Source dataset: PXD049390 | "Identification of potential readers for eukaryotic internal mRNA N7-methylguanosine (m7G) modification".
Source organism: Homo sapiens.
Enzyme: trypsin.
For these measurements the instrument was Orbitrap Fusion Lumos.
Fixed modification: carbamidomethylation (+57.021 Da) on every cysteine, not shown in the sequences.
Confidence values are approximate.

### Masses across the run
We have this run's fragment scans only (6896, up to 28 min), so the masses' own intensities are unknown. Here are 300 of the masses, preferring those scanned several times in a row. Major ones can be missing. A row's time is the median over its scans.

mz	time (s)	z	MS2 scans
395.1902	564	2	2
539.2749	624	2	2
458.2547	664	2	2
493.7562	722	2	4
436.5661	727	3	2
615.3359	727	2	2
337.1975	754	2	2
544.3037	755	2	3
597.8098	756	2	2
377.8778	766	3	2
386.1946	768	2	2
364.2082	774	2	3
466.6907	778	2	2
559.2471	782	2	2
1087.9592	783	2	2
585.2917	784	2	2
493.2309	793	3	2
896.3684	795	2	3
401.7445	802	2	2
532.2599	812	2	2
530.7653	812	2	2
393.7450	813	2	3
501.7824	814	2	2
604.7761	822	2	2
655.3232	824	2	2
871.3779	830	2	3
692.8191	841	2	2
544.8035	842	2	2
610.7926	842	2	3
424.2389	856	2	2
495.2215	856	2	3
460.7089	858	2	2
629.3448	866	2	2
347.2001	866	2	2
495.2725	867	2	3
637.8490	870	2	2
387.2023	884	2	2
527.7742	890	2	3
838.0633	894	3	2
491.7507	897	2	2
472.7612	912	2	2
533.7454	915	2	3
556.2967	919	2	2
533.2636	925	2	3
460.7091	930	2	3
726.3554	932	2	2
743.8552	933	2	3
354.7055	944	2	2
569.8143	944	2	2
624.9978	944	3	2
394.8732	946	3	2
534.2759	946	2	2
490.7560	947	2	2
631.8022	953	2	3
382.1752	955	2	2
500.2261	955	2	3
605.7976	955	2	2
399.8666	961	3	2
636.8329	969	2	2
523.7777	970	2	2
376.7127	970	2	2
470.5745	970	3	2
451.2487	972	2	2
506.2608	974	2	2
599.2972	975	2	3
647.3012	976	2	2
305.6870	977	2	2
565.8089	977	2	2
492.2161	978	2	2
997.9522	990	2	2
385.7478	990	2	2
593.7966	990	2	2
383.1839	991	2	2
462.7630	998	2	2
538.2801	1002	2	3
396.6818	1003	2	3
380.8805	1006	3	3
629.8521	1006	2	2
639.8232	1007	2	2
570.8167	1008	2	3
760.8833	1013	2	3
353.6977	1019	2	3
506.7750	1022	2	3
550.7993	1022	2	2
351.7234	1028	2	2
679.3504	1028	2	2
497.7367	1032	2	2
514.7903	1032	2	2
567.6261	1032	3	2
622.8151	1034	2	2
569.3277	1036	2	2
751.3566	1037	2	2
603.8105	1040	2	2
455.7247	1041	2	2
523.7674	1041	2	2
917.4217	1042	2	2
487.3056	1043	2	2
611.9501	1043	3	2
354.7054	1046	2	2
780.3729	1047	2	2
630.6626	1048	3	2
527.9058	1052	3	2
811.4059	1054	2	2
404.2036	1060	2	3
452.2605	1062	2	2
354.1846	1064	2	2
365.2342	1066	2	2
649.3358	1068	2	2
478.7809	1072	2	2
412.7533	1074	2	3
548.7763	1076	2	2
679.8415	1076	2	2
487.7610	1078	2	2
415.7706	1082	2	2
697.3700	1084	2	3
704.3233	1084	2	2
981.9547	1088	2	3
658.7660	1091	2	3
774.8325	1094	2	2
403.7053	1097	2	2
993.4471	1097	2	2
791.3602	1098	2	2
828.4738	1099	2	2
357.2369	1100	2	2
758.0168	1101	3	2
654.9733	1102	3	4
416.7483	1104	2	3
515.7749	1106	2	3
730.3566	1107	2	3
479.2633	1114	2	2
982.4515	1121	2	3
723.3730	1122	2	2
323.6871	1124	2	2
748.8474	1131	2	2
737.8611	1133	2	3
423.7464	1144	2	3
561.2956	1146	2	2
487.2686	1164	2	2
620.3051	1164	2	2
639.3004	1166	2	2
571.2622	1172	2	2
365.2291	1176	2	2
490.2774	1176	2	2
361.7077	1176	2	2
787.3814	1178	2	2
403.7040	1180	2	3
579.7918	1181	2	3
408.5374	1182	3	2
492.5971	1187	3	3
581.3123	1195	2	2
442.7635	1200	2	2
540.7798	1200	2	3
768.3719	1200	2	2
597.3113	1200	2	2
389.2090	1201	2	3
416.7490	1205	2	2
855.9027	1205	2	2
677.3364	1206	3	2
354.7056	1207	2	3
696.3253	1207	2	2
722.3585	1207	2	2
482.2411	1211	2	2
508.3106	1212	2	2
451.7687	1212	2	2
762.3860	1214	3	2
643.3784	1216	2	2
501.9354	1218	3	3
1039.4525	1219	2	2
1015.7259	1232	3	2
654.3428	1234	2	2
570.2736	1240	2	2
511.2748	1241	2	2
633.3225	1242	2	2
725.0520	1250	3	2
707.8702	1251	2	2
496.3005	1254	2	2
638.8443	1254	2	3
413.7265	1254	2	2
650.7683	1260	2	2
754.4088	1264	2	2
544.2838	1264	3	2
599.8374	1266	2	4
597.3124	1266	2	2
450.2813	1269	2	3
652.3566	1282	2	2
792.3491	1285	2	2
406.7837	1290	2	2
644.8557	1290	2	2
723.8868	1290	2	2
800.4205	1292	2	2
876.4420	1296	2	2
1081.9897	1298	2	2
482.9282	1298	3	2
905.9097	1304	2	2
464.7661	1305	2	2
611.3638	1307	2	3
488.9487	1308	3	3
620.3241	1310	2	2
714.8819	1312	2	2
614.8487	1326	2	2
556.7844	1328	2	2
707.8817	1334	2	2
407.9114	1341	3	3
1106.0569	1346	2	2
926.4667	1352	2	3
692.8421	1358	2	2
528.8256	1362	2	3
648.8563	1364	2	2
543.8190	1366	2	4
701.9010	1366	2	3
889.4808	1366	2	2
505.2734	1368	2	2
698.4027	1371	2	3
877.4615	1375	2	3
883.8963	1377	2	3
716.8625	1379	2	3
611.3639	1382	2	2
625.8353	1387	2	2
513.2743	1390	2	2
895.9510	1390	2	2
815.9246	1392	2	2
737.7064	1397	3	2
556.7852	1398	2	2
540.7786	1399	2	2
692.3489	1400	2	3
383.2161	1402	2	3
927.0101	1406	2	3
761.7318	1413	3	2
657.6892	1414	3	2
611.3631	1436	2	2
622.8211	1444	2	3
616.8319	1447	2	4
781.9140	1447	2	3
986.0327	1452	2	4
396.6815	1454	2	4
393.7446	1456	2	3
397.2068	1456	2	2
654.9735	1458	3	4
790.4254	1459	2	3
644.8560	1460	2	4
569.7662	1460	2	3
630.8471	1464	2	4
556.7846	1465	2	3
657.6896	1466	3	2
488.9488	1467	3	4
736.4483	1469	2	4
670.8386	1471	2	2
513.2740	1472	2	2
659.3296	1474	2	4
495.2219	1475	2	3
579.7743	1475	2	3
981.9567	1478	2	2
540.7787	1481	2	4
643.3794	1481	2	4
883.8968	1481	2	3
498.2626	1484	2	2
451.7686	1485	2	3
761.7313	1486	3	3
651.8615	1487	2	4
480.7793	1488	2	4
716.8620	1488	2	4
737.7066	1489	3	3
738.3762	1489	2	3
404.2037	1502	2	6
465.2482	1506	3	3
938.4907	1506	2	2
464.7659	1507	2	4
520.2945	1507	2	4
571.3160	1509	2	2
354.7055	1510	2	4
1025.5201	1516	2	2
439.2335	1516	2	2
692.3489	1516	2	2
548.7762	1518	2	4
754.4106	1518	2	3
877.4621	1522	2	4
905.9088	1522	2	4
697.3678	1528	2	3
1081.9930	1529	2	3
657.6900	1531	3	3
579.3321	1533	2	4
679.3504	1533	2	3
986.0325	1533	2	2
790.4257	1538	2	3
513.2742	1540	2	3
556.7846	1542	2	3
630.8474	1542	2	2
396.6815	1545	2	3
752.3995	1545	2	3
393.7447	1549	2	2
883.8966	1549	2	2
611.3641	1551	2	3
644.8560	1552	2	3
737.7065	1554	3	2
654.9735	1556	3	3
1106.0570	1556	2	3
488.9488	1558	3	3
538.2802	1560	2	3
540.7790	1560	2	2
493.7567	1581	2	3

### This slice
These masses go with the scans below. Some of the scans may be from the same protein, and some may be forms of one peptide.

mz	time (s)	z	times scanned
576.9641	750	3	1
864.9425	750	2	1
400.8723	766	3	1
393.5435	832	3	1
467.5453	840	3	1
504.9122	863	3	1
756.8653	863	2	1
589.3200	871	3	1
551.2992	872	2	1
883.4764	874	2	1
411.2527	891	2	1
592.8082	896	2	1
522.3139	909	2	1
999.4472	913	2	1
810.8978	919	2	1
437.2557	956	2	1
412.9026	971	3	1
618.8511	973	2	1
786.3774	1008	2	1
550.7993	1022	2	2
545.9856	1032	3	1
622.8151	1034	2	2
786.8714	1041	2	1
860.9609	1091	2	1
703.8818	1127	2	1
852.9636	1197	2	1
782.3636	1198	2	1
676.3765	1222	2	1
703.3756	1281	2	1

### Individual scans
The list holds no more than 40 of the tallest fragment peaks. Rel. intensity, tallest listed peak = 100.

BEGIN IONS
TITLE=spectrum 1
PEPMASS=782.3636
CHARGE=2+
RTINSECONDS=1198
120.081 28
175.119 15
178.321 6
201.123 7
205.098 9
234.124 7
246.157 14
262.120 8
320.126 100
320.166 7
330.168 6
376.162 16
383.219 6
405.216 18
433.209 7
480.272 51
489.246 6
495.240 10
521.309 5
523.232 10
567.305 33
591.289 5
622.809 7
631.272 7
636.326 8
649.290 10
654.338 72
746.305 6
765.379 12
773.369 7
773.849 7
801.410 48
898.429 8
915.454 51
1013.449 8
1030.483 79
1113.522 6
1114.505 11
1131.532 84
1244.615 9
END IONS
Annotated peaks:
mz,ion
320.126,b3
1131.532,y10
1030.483,y9
654.338,y6
480.272,y4
915.454,y8
801.410,y7
567.305,y5
120.081,imm F
405.216,a4
175.119,y1
246.157,y2
1114.505,y10-NH3
649.290,b6
205.098,b2
1244.615,y11
262.120,NF internal
1013.449,y9-NH3
898.429,y8-NH3
636.326,y6-H2O
622.809,y11^2
433.209,b4
234.124,NF-CO internal
631.272,b6-H2O
773.369,p-H2O^2
773.849,p-NH3^2
746.305,b7-NH3
1113.522,y10-H2O
383.219,y3
330.168,DLT internal
Best match: FGDLTDNFSSPHAR
How sure: 0.99

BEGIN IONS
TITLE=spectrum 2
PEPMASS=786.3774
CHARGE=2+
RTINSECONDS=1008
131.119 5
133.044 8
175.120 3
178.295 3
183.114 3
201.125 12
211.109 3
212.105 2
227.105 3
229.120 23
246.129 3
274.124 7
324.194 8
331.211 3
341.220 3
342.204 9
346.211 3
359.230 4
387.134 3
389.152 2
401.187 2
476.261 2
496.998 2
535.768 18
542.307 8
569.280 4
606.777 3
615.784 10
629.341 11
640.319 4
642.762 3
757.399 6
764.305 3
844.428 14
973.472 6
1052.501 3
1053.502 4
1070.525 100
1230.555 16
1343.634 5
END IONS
Annotated peaks:
mz,ion
1070.525,y10
229.120,b2
535.768,y10^2
1230.555,y11
844.428,y8
201.125,a2
629.341,y6
615.784,y11^2
342.204,b3
542.307,y5
133.044,imm C(cam)
324.194,b3-H2O
274.124,LC internal
973.472,y9
757.399,y7
1343.634,y12
1053.502,y10-NH3
227.105,PE internal
606.777,y11-H2O^2
387.134,CPE internal
175.120,y1
211.109,b2-H2O
331.211,y3
246.129,LC-CO internal
212.105,PN internal
Best match: EVLCPESQSPNGVR
How sure: 0.99

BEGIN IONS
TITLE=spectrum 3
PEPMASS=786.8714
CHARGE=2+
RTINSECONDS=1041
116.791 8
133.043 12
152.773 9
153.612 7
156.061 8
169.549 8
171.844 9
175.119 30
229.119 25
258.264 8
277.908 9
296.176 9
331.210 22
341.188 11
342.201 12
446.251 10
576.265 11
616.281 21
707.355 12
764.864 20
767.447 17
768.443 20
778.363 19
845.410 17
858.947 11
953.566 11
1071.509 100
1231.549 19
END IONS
Relative to scan 2, the neutral mass is about 0.99 Da heavier. The peaks in common include scan 2's b2, b3, y1 and y3. Shifted by that mass, divided by the ion's charge: scan 2's y8 to 845.410, y10 to 1071.509, y11 to 1231.549, y11^2 to 616.281.
Annotated peaks:
mz,ion
1071.509,y10
175.119,y1
229.119,b2
331.210,y3
616.281,y11^2
1231.549,y11
778.363,p-NH3^2
845.410,y8
133.043,imm C(cam)
342.201,b3
Best match: EVLCPESQSPN[+0.9840]GVR
How sure: 0.85

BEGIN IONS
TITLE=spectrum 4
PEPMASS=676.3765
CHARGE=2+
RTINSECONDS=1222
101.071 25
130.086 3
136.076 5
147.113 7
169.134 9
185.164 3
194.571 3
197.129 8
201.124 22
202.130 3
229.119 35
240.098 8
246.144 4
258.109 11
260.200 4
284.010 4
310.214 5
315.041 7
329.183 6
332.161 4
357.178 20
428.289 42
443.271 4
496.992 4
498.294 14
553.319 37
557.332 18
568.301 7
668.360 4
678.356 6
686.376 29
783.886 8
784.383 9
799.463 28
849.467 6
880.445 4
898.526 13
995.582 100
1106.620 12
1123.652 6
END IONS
Annotated peaks:
mz,ion
995.582,y9
428.289,y4
553.319,y10-H2O^2
229.119,b2
686.376,y6
799.463,y7
101.071,imm Q
201.124,a2
357.178,b3
557.332,y5
498.294,y9^2
898.526,y8
1106.620,y10-NH3
258.109,EQ internal
169.134,PV-CO internal
197.129,PV internal
240.098,EQ-H2O internal
568.301,PVIEE internal
147.113,y1
329.183,a3
1123.652,y10
310.214,PVI internal
668.360,y6-H2O
260.200,y2
202.130,a2 iso1
130.086,y1-NH3
Best match: VEQPVIEEPALK
How sure: 0.99

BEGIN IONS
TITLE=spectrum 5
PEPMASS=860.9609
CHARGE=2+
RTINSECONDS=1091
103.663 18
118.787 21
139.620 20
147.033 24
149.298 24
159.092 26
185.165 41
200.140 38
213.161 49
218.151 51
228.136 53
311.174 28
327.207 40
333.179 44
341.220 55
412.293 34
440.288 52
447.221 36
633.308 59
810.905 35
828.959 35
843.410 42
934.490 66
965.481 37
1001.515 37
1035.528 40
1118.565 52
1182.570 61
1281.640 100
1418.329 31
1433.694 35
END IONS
Annotated peaks:
mz,ion
1281.640,y12
934.490,y9
1182.570,y11
341.220,b4
228.136,AGV internal
440.288,b5
218.151,y2
213.161,b2
333.179,y3
185.165,a2
1035.528,y10
327.207,AGVV internal
200.140,y2-H2O
412.293,a5
Best match: VLAGVVM[+15.9949]TTGTDVKDAK
How sure: 0.99

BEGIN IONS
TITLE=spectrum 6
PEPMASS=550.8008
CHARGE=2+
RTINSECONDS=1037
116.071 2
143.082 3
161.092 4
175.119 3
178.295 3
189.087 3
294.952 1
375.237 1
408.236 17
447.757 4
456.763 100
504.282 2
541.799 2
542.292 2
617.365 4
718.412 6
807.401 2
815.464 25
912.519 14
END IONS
Annotated peaks:
mz,ion
456.763,y8^2
815.464,y7
408.236,y7^2
912.519,y8
718.412,y6
617.365,y5
161.092,a2
447.757,y8-H2O^2
189.087,b2
175.119,y1
504.282,y4
542.292,p-NH3^2
541.799,p-H2O^2
375.237,y3
Best match: STPPTLETVR
How sure: 0.99

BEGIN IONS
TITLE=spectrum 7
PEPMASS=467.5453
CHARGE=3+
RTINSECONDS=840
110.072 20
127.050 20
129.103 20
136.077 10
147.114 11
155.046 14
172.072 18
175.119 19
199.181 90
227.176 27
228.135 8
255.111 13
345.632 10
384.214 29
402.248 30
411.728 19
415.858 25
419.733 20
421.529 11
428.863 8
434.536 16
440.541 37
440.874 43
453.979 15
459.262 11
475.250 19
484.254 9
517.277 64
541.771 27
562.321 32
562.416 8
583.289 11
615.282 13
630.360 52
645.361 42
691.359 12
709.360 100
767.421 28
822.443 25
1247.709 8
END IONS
Annotated peaks:
mz,ion
517.277,y4
630.360,y5
402.248,y3
384.214,y6^2
767.421,y6
541.771,y9^2
419.733,y7^2
110.072,imm H
175.119,y1
475.250,y8-H2O^2
172.072,b2
155.046,b2-NH3
255.111,b3-CH4SO
615.282,y10^2
583.289,y10-CH4SO^2
484.254,y8^2
Best match: GNM[+15.9949]DEAHIDQVR
How sure: 0.99

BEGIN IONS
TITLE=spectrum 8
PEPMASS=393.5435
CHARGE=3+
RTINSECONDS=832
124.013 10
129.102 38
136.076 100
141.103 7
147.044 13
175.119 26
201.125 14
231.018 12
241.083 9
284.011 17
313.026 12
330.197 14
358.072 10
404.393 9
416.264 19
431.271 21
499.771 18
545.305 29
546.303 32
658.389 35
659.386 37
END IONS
Annotated peaks:
mz,ion
136.076,imm Y
659.386,y5
546.303,y4
175.119,y1
431.271,y3
499.771,y8-NH3^2
330.197,y5^2
Best match: YQEVLDKQR
How sure: 0.98

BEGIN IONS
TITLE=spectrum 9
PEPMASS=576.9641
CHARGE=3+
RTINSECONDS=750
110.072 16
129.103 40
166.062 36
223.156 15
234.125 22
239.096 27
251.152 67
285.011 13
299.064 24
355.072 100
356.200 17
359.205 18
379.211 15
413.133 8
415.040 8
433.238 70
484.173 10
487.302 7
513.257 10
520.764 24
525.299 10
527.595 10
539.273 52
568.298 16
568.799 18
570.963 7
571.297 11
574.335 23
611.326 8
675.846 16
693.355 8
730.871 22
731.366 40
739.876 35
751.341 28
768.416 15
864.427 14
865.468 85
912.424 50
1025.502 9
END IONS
Annotated peaks:
mz,ion
865.468,y8
433.238,y8^2
251.152,b2
539.273,y15^3
731.366,y14-NH3^2
739.876,y14^2
751.341,b7
574.335,y5
730.871,y14-H2O^2
359.205,y3
356.200,y6^2
110.072,imm H
675.846,y13^2
768.416,y7
223.156,a2
379.211,b3
864.427,b8
571.297,p-NH3^3
525.299,y10^2
611.326,y12^2
570.963,p-H2O^3
487.302,y4
Best match: IHQEGDALPGHSKPSR
How sure: 0.99

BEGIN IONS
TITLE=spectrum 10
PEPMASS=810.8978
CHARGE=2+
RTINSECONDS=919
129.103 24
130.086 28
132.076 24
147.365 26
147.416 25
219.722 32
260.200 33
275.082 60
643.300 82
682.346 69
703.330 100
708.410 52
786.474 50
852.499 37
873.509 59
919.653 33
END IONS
Annotated peaks:
mz,ion
275.082,b2
873.509,y8
786.474,y7
260.200,y2
130.086,y1-NH3
129.103,y1-H2O
Best match: NCSEEKSPQTSILK
How sure: 0.90

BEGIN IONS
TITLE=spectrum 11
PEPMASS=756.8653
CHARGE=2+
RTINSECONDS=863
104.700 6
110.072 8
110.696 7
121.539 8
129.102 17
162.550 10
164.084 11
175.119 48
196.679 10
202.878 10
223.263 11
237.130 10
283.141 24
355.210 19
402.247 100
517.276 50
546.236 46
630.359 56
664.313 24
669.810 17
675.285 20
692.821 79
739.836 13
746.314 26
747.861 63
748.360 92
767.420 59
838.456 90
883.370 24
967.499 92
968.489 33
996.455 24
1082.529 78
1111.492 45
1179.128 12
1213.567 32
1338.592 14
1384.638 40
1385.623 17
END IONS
Compared with scan 7, this peptide measures about 112.10 Da heavier. The peaks in common include scan 7's y1, y3, y4, y5 and y6.
Annotated peaks:
mz,ion
402.247,y3
967.499,y8
748.360,p-NH3^2
838.456,y7
692.821,y12^2
1082.529,y9
747.861,p-H2O^2
767.420,y6
630.359,y5
517.276,y4
175.119,y1
546.236,b5
1111.492,b10
1384.638,y12
1213.567,y10
746.314,b7
883.370,b8
664.313,y11^2
996.455,b9
283.141,b3-NH3
675.285,b6
669.810,b12^2
1338.592,b12
110.072,imm H
Best match: KGNMDEAHIDQVR
How sure: 0.99

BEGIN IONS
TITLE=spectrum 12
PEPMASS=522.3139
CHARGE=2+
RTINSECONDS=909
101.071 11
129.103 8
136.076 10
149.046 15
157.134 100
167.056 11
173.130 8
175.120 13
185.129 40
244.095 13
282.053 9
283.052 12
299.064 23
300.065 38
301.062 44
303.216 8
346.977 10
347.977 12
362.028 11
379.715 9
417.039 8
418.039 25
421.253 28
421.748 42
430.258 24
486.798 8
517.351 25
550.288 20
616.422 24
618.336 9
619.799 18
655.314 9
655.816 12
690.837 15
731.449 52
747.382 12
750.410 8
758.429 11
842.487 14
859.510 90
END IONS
Annotated peaks:
mz,ion
157.134,a2
859.510,y7
731.449,y6
421.748,y7-NH3^2
185.129,b2
421.253,y7-H2O^2
517.351,y4
430.258,y7^2
616.422,y5
842.487,y7-NH3
244.095,QD internal
175.120,y1
101.071,imm Q
303.216,y2
486.798,y8^2
Best match: AIQDVTIKR
How sure: 0.99

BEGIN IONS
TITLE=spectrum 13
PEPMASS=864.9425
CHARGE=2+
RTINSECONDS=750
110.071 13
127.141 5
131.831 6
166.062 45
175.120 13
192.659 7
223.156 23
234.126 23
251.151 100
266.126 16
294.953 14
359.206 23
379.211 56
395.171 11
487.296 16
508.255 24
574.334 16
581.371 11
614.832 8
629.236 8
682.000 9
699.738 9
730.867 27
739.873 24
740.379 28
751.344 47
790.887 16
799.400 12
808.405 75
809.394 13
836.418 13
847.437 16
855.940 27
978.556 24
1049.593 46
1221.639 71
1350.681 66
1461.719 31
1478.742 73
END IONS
Same neutral mass as scan 9, in a different charge state and at about the same time. The peaks in common include that scan's b2, b3, b7, y3, y4, y5 and y14^2.
Annotated peaks:
mz,ion
251.151,b2
808.405,y15^2
1478.742,y14
1221.639,y12
1350.681,y13
379.211,b3
751.344,b7
1049.593,y10
1461.719,y14-NH3
740.379,y14^2 iso1
730.867,y14-H2O^2
855.940,p-H2O^2
978.556,y9
739.873,y14^2
508.255,b4
223.156,a2
359.206,y3
487.296,y4
574.334,y5
266.126,HQ internal
175.120,y1
110.071,imm H
799.400,y15-H2O^2
395.171,HQE internal
Best match: IHQEGDALPGHSKPSR
How sure: 0.99

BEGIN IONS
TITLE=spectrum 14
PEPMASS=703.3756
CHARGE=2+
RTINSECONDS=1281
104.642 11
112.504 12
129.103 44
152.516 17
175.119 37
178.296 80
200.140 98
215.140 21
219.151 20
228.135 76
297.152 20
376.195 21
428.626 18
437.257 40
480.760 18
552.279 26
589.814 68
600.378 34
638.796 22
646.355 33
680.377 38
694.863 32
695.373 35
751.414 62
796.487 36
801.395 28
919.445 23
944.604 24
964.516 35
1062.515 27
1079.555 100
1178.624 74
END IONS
Annotated peaks:
mz,ion
1079.555,y9
200.140,a2
228.135,b2
1178.624,y10
589.814,y10^2
751.414,y6
437.257,y3
680.377,y5
175.119,y1
964.516,y8
646.355,y11^2
694.863,p-NH3^2
1062.515,y9-NH3
552.279,y4
Best match: NLVDNVAKDYVR
How sure: 0.99

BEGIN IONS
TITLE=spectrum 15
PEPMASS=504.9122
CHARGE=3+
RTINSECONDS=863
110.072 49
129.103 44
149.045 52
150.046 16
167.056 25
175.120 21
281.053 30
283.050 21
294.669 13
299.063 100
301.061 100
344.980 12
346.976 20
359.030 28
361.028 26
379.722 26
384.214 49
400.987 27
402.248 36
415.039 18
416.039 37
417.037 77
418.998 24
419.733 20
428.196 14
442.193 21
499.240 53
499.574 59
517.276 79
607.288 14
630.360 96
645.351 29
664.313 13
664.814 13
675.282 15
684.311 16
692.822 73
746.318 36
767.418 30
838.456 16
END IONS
The same neutral mass as scan 11, at another charge and at about the same time. Shared peaks include that scan's y1, y3, y4, y5, y6, y7, y11^2 and y12^2.
Annotated peaks:
mz,ion
630.360,y5
517.276,y4
692.822,y12^2
499.574,p-NH3^3 iso1
499.240,p-NH3^3
384.214,y6^2
110.072,imm H
746.318,b7
402.248,y3
767.418,y6
442.193,b8^2
175.120,y1
419.733,y7^2
684.311,y12-NH3^2
838.456,y7
675.282,b6
607.288,y10^2
664.814,y11^2 iso1
664.313,y11^2
Best match: KGNMDEAHIDQVR
How sure: 0.99

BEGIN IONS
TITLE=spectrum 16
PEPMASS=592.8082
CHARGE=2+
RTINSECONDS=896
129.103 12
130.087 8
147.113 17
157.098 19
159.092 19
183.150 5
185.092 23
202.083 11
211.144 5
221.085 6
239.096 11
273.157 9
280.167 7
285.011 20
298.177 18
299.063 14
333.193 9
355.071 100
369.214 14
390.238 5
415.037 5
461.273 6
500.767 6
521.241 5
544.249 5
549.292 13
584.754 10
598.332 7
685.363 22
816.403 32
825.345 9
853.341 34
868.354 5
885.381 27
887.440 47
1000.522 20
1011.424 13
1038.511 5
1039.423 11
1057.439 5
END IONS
Annotated peaks:
mz,ion
887.440,y9
816.403,y8
185.092,b2
685.363,y7
1000.522,y10
157.098,a2
298.177,b3
147.113,y1
369.214,b4
549.292,y11^2
129.103,y1-H2O
130.087,y1-NH3
280.167,b3-H2O
598.332,y6
500.767,y10^2
461.273,y5
390.238,y4
183.150,PL-CO internal
1038.511,b11
211.144,PL internal
Best match: SPLAMSHASGVK
How sure: 0.99

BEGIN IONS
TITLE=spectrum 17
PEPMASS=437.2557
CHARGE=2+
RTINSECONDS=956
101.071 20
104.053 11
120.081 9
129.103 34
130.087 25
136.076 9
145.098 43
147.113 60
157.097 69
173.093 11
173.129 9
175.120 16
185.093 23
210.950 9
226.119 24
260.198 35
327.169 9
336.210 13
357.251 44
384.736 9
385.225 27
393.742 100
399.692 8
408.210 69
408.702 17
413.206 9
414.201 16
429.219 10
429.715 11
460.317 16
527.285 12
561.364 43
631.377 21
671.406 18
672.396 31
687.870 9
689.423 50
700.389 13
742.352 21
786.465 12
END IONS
Annotated peaks:
mz,ion
393.742,y7^2
157.097,a2
147.113,y1
689.423,y6
561.364,y5
260.198,y2
129.103,y1-H2O
672.396,y6-NH3
385.225,y7-NH3^2
130.087,y1-NH3
226.119,PQ internal
185.093,b2
101.071,imm Q
671.406,y6-H2O
460.317,y4
414.201,b4
336.210,y6-H2O^2
527.285,PQTSI internal
327.169,PQT internal
384.736,y7-H2O^2
Best match: SPQTSILK
How sure: 0.99

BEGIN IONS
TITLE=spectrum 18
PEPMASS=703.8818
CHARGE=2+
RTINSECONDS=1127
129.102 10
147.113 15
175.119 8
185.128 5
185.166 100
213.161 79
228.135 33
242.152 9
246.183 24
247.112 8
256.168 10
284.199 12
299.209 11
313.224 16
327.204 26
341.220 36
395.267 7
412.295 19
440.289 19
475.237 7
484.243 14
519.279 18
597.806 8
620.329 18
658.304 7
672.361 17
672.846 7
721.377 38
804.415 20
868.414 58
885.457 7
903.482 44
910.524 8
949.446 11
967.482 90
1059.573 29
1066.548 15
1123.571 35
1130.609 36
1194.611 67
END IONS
Compared with scan 5, this peptide measures about 314.16 Da lighter. Shared peaks include that scan's b2, b4 and b5. Moved by the same mass: scan 5's y9 to 620.329 (y6 here), y10 to 721.377 (y7 here), y11 to 868.414 (y8 here), y12 to 967.482 (y9 here).
Annotated peaks:
mz,ion
185.166,a2
967.482,y9
213.161,b2
1194.611,y12
868.414,y8
903.482,y9-CH4SO
721.377,y7
1130.609,y12-CH4SO
341.220,b4
1123.571,y11
228.135,AGV internal
1059.573,y11-CH4SO
327.204,AGVV internal
246.183,y2
804.415,y8-CH4SO
412.295,a5
440.289,b5
519.279,y5
620.329,y6
313.224,a4
1066.548,y10
147.113,y1
484.243,y9^2
284.199,b3
129.102,y1-H2O
256.168,GVV internal
242.152,LAG internal
597.806,y12^2
247.112,VM[+15.9949] internal
475.237,y9-H2O^2
185.128,LA internal
Best match: VLAGVVM[+15.9949]TTGTDVK
How sure: 0.99

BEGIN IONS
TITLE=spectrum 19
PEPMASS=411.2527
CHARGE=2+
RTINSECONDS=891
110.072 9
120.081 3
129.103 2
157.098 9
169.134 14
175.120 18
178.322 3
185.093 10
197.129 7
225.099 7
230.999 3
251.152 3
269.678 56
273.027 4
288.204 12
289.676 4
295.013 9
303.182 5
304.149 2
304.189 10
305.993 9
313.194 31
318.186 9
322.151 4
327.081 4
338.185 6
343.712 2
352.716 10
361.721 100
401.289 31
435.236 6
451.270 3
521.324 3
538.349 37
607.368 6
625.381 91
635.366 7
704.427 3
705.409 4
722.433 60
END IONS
Annotated peaks:
mz,ion
361.721,y6^2
625.381,y5
722.433,y6
269.678,y4^2
538.349,y4
401.289,y3
313.194,y5^2
175.120,y1
169.134,a2
288.204,y2
352.716,y6-H2O^2
185.093,PS internal
304.189,y5-H2O^2
110.072,imm H
157.098,PS-CO internal
225.099,SH internal
197.129,b2
435.236,PSHL internal
607.368,y5-H2O
338.185,SHL internal
322.151,PSH internal
705.409,y6-NH3
251.152,HL internal
704.427,y6-H2O
521.324,y4-NH3
451.270,SHLL internal
Best match: VPSHLLR
How sure: 0.99

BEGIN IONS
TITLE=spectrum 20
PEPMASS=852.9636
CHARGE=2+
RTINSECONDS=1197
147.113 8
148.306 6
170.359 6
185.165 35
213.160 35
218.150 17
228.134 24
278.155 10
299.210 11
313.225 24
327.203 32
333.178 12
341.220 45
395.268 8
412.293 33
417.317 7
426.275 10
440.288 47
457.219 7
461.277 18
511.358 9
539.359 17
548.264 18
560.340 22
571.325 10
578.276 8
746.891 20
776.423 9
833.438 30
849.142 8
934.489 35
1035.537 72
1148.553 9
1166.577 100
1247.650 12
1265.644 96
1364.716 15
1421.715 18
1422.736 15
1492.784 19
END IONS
Compared with scan 5, this peptide measures about 15.99 Da lighter. Recurring here: that scan's b2, b4, b5, y2, y3, y9 and y10. Moved by the same mass: scan 5's y11 to 1166.577, y12 to 1265.644.
Annotated peaks:
mz,ion
1166.577,y11
1265.644,y12
1035.537,y10
440.288,b5
341.220,b4
934.489,y9
185.165,a2
213.160,b2
412.293,a5
327.203,AGVV internal
833.438,y8
228.134,AGV internal
313.225,a4
560.340,y5
746.891,y15^2
1492.784,y15
461.277,y4
218.150,y2
539.359,b6
1364.716,y13
333.178,y3
776.423,y7
147.113,y1
Best match: VLAGVVMTTGTDVKDAK
How sure: 0.99

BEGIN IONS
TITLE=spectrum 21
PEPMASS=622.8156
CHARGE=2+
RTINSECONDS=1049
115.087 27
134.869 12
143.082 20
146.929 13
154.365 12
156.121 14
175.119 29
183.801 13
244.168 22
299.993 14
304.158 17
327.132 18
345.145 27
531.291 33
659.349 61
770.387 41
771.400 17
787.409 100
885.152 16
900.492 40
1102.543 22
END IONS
Annotated peaks:
mz,ion
787.409,y6
659.349,y5
770.387,y6-NH3
900.492,y7
531.291,y4
175.119,y1
115.087,a2
345.145,b4
1102.543,y9
143.082,b2
327.132,b4-H2O
304.158,y2
Best match: AADSLQQNLQ[+0.9840]R
How sure: 0.70
Other contenders: AADSLQQN[+0.9840]LQR [0.25]

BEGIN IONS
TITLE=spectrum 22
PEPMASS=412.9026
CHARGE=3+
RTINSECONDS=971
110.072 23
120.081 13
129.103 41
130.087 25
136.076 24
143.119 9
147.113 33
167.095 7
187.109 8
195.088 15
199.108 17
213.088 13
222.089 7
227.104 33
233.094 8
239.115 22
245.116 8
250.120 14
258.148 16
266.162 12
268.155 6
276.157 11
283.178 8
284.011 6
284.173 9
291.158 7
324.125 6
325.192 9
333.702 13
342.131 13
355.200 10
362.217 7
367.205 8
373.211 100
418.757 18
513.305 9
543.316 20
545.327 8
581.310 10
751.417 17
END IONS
Annotated peaks:
mz,ion
373.211,y3
129.103,y1-H2O
147.113,y1
227.104,PE internal
130.087,y1-NH3
110.072,imm H
239.115,b2
543.316,y5
751.417,b7
199.108,PE-CO internal
258.148,y2-H2O
266.162,HK internal
276.157,y2
581.310,b5
355.200,y3-H2O
367.205,b3
187.109,y3^2
291.158,b5^2
Best match: THKVDLGLPEK
How sure: 0.99

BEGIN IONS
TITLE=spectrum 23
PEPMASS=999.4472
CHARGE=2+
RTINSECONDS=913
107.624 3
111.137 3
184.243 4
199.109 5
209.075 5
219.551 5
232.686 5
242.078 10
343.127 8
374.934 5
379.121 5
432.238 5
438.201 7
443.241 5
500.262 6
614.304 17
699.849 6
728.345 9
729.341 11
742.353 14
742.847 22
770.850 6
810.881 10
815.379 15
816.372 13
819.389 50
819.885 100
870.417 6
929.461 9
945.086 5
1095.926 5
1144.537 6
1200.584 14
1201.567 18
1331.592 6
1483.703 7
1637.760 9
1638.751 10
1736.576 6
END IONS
Annotated peaks:
mz,ion
819.389,y19^2
614.304,y8
815.379,y10
1200.584,y14
742.353,y17^2
1638.751,y19 iso1
810.881,y19-NH3^2
242.078,b3-H2O
1637.760,y19
728.345,y9
343.127,b4-H2O
438.201,PGPGE internal
1483.703,y17
500.262,y6
770.850,y18^2
443.241,y5
Best match: DGSTPGPGEGSQLSNGGGGGPGR
How sure: 0.90

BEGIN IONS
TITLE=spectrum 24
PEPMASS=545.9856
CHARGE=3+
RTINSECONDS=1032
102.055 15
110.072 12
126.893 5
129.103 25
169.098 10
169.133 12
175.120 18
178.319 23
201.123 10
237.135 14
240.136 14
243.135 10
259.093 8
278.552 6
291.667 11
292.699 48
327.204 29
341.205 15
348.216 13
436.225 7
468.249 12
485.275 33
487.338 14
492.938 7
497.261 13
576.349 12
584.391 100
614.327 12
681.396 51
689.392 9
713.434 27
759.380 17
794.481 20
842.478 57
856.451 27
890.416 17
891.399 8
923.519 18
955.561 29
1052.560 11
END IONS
Annotated peaks:
mz,ion
584.391,y5
842.478,y7
681.396,b6
292.699,y5^2
485.275,b4
955.561,y8
713.434,y6
794.481,b7
175.120,y1
923.519,b8
341.205,b6^2
102.055,imm E
487.338,y4
348.216,y6-H2O^2
468.249,b4-NH3
576.349,y10^2
291.667,b5^2
1052.560,b9
169.098,PA internal
243.135,IE internal
259.093,EE internal
Best match: KVEQPVIEEPALKR
How sure: 0.99

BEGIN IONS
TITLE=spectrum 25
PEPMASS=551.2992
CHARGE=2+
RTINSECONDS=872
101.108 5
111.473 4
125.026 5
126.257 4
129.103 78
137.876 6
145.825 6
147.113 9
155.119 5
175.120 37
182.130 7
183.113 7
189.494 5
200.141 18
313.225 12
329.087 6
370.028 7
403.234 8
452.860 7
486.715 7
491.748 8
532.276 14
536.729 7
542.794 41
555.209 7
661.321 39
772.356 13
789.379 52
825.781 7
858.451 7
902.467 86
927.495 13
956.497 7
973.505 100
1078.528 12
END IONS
Annotated peaks:
mz,ion
973.505,y8
902.467,y7
789.379,y6
542.794,p-NH3^2
661.321,y5
175.120,y1
200.141,b2
532.276,y4
772.356,y6-NH3
927.495,b8
313.225,b3
403.234,y3
182.130,b2-H2O
183.113,b2-NH3
101.108,a1
Best match: KALQEEIDR
How sure: 0.99

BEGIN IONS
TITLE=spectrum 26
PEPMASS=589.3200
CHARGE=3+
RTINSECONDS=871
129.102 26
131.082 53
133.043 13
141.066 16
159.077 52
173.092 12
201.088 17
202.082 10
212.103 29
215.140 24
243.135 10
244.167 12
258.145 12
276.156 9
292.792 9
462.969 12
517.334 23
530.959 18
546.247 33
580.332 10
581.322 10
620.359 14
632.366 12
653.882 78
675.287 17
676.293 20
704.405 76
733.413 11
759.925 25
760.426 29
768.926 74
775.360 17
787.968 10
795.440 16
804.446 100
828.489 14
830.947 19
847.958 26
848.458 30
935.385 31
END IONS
Annotated peaks:
mz,ion
804.446,y14^2
653.882,y11^2
704.405,y12^2
768.926,y13^2
131.082,a2
159.077,b2
848.458,y15^2 iso1
212.103,b3-H2O
760.426,y13-H2O^2 iso1
129.102,y1-H2O
847.958,y15^2
759.925,y13-H2O^2
215.140,LE-CO internal
517.334,y4
201.088,AE internal
795.440,y14-H2O^2
141.066,b2-H2O
828.489,y7
632.366,y5
173.092,AE-CO internal
258.145,y2-H2O
243.135,LE internal
276.156,y2
Best match: ASAETPRPQPVDKLEK
How sure: 0.99

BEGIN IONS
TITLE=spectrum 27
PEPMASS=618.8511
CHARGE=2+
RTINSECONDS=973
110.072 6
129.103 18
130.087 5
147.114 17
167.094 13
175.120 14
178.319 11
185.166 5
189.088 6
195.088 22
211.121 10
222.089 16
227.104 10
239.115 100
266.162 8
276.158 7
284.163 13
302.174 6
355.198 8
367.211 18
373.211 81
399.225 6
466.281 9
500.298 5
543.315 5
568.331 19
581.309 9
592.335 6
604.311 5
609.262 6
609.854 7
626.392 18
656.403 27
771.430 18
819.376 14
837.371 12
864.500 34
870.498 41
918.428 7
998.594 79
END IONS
The same neutral mass as scan 22, at another charge and at about the same time. Shared peaks include that scan's b2, b3, b5, y1, y2, y3 and y5.
Annotated peaks:
mz,ion
239.115,b2
373.211,y3
998.594,y9
870.498,y8
864.500,b8
656.403,y6
568.331,y10^2
771.430,y7
129.103,y1-H2O
367.211,b3
147.114,y1
227.104,PE internal
211.121,a2
581.309,b5
466.281,b4
355.198,y3-H2O
266.162,HK internal
276.158,y2
609.854,p-H2O^2
110.072,imm H
399.225,DLGL internal
130.087,y1-NH3
543.315,y5
Best match: THKVDLGLPEK
How sure: 0.99

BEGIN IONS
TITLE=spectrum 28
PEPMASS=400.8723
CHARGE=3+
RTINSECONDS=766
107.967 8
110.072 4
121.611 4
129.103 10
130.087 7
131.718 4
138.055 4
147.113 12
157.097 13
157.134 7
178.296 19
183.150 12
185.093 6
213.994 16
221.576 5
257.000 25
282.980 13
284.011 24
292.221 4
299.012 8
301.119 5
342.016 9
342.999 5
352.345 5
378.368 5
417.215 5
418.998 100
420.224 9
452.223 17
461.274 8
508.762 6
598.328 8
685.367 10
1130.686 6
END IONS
Relative to scan 16, this peptide measures about 15.99 Da heavier. Recurring here: that scan's b2, y1, y5, y6 and y7. Shifted by that mass, divided by the ion's charge: scan 16's y10^2 to 508.762.
Annotated peaks:
mz,ion
452.223,y9^2
157.097,a2
147.113,y1
685.367,y7
129.103,y1-H2O
420.224,y9-CH4SO^2
461.274,y5
598.328,y6
130.087,y1-NH3
185.093,b2
508.762,y10^2
110.072,imm H
Best match: SPLAM[+15.9949]SHASGVK
How sure: 0.99

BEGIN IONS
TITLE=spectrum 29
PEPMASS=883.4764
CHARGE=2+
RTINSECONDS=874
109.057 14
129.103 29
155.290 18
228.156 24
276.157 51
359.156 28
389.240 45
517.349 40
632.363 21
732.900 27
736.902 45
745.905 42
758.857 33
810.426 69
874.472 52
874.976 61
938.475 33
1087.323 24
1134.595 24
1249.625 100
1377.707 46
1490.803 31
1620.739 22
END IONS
Annotated peaks:
mz,ion
1249.625,b12
874.976,p-NH3^2
874.472,p-H2O^2
276.157,y2
1377.707,b13
389.240,y3
736.902,b14-H2O^2
745.905,b14^2
938.475,b9
1490.803,b14
129.103,y1-H2O
359.156,b4
1134.595,b11
632.363,y5
Best match: ASAETPRPQPVDKLEK
How sure: 0.90

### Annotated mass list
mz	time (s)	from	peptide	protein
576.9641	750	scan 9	IHQEGDALPGHSKPSR	KNOP1
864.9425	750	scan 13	IHQEGDALPGHSKPSR	KNOP1
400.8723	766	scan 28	SPLAM[+15.9949]SHASGVK	KNOP1
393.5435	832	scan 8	YQEVLDKQR	RNF214
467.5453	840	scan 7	GNM[+15.9949]DEAHIDQVR	KNOP1
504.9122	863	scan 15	KGNMDEAHIDQVR	KNOP1
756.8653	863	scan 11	KGNMDEAHIDQVR	KNOP1
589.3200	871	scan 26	ASAETPRPQPVDKLEK	RNF214
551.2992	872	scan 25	KALQEEIDR	KNOP1
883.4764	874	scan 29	ASAETPRPQPVDKLEK	RNF214
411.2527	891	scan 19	VPSHLLR	ADARB1
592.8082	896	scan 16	SPLAMSHASGVK	KNOP1
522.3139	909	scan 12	AIQDVTIKR	RNF214
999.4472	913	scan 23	DGSTPGPGEGSQLSNGGGGGPGR	ADARB1
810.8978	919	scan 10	NCSEEKSPQTSILK	RNF214
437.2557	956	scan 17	SPQTSILK	RNF214
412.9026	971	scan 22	THKVDLGLPEK	KNOP1
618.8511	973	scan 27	THKVDLGLPEK	KNOP1
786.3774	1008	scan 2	EVLCPESQSPNGVR	RRP1B
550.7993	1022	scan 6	STPPTLETVR	RNF214
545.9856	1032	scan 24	KVEQPVIEEPALKR	KNOP1
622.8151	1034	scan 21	AADSLQQNLQ[+0.9840]R (site uncertain)	KNOP1
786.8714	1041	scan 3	EVLCPESQSPN[+0.9840]GVR	RRP1B
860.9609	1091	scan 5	VLAGVVM[+15.9949]TTGTDVKDAK	ADARB1
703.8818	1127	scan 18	VLAGVVM[+15.9949]TTGTDVK	ADARB1
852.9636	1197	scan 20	VLAGVVMTTGTDVKDAK	ADARB1
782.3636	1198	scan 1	FGDLTDNFSSPHAR	ADARB1
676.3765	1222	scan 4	VEQPVIEEPALK	KNOP1
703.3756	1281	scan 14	NLVDNVAKDYVR	GTPBP4

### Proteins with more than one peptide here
- Scans 1, 5, 18, 19, 20 and 23: 5 peptides of Double-stranded RNA-specific editase 1 (ADARB1, P78563). These scans cover residues 29-51, 335-348, 351-367 and 683-689 of its 741 residues.
- Scans 4, 7, 9, 11, 13, 15, 16, 21, 22, 24, 25, 27 and 28: 9 peptides of Lysine-rich nucleolar protein 1 (KNOP1, Q1ED39). These scans cover residues 5-15, 119-130, 218-233, 275-288, 319-331, 333-341 and 408-418 of its 458 residues.
- Scans 6, 8, 10, 12, 17, 26 and 29: 6 peptides of RING finger protein 214 (RNF214, Q8ND24). These scans cover residues 148-161, 240-248, 278-286, 383-392 and 542-557 of its 703 residues.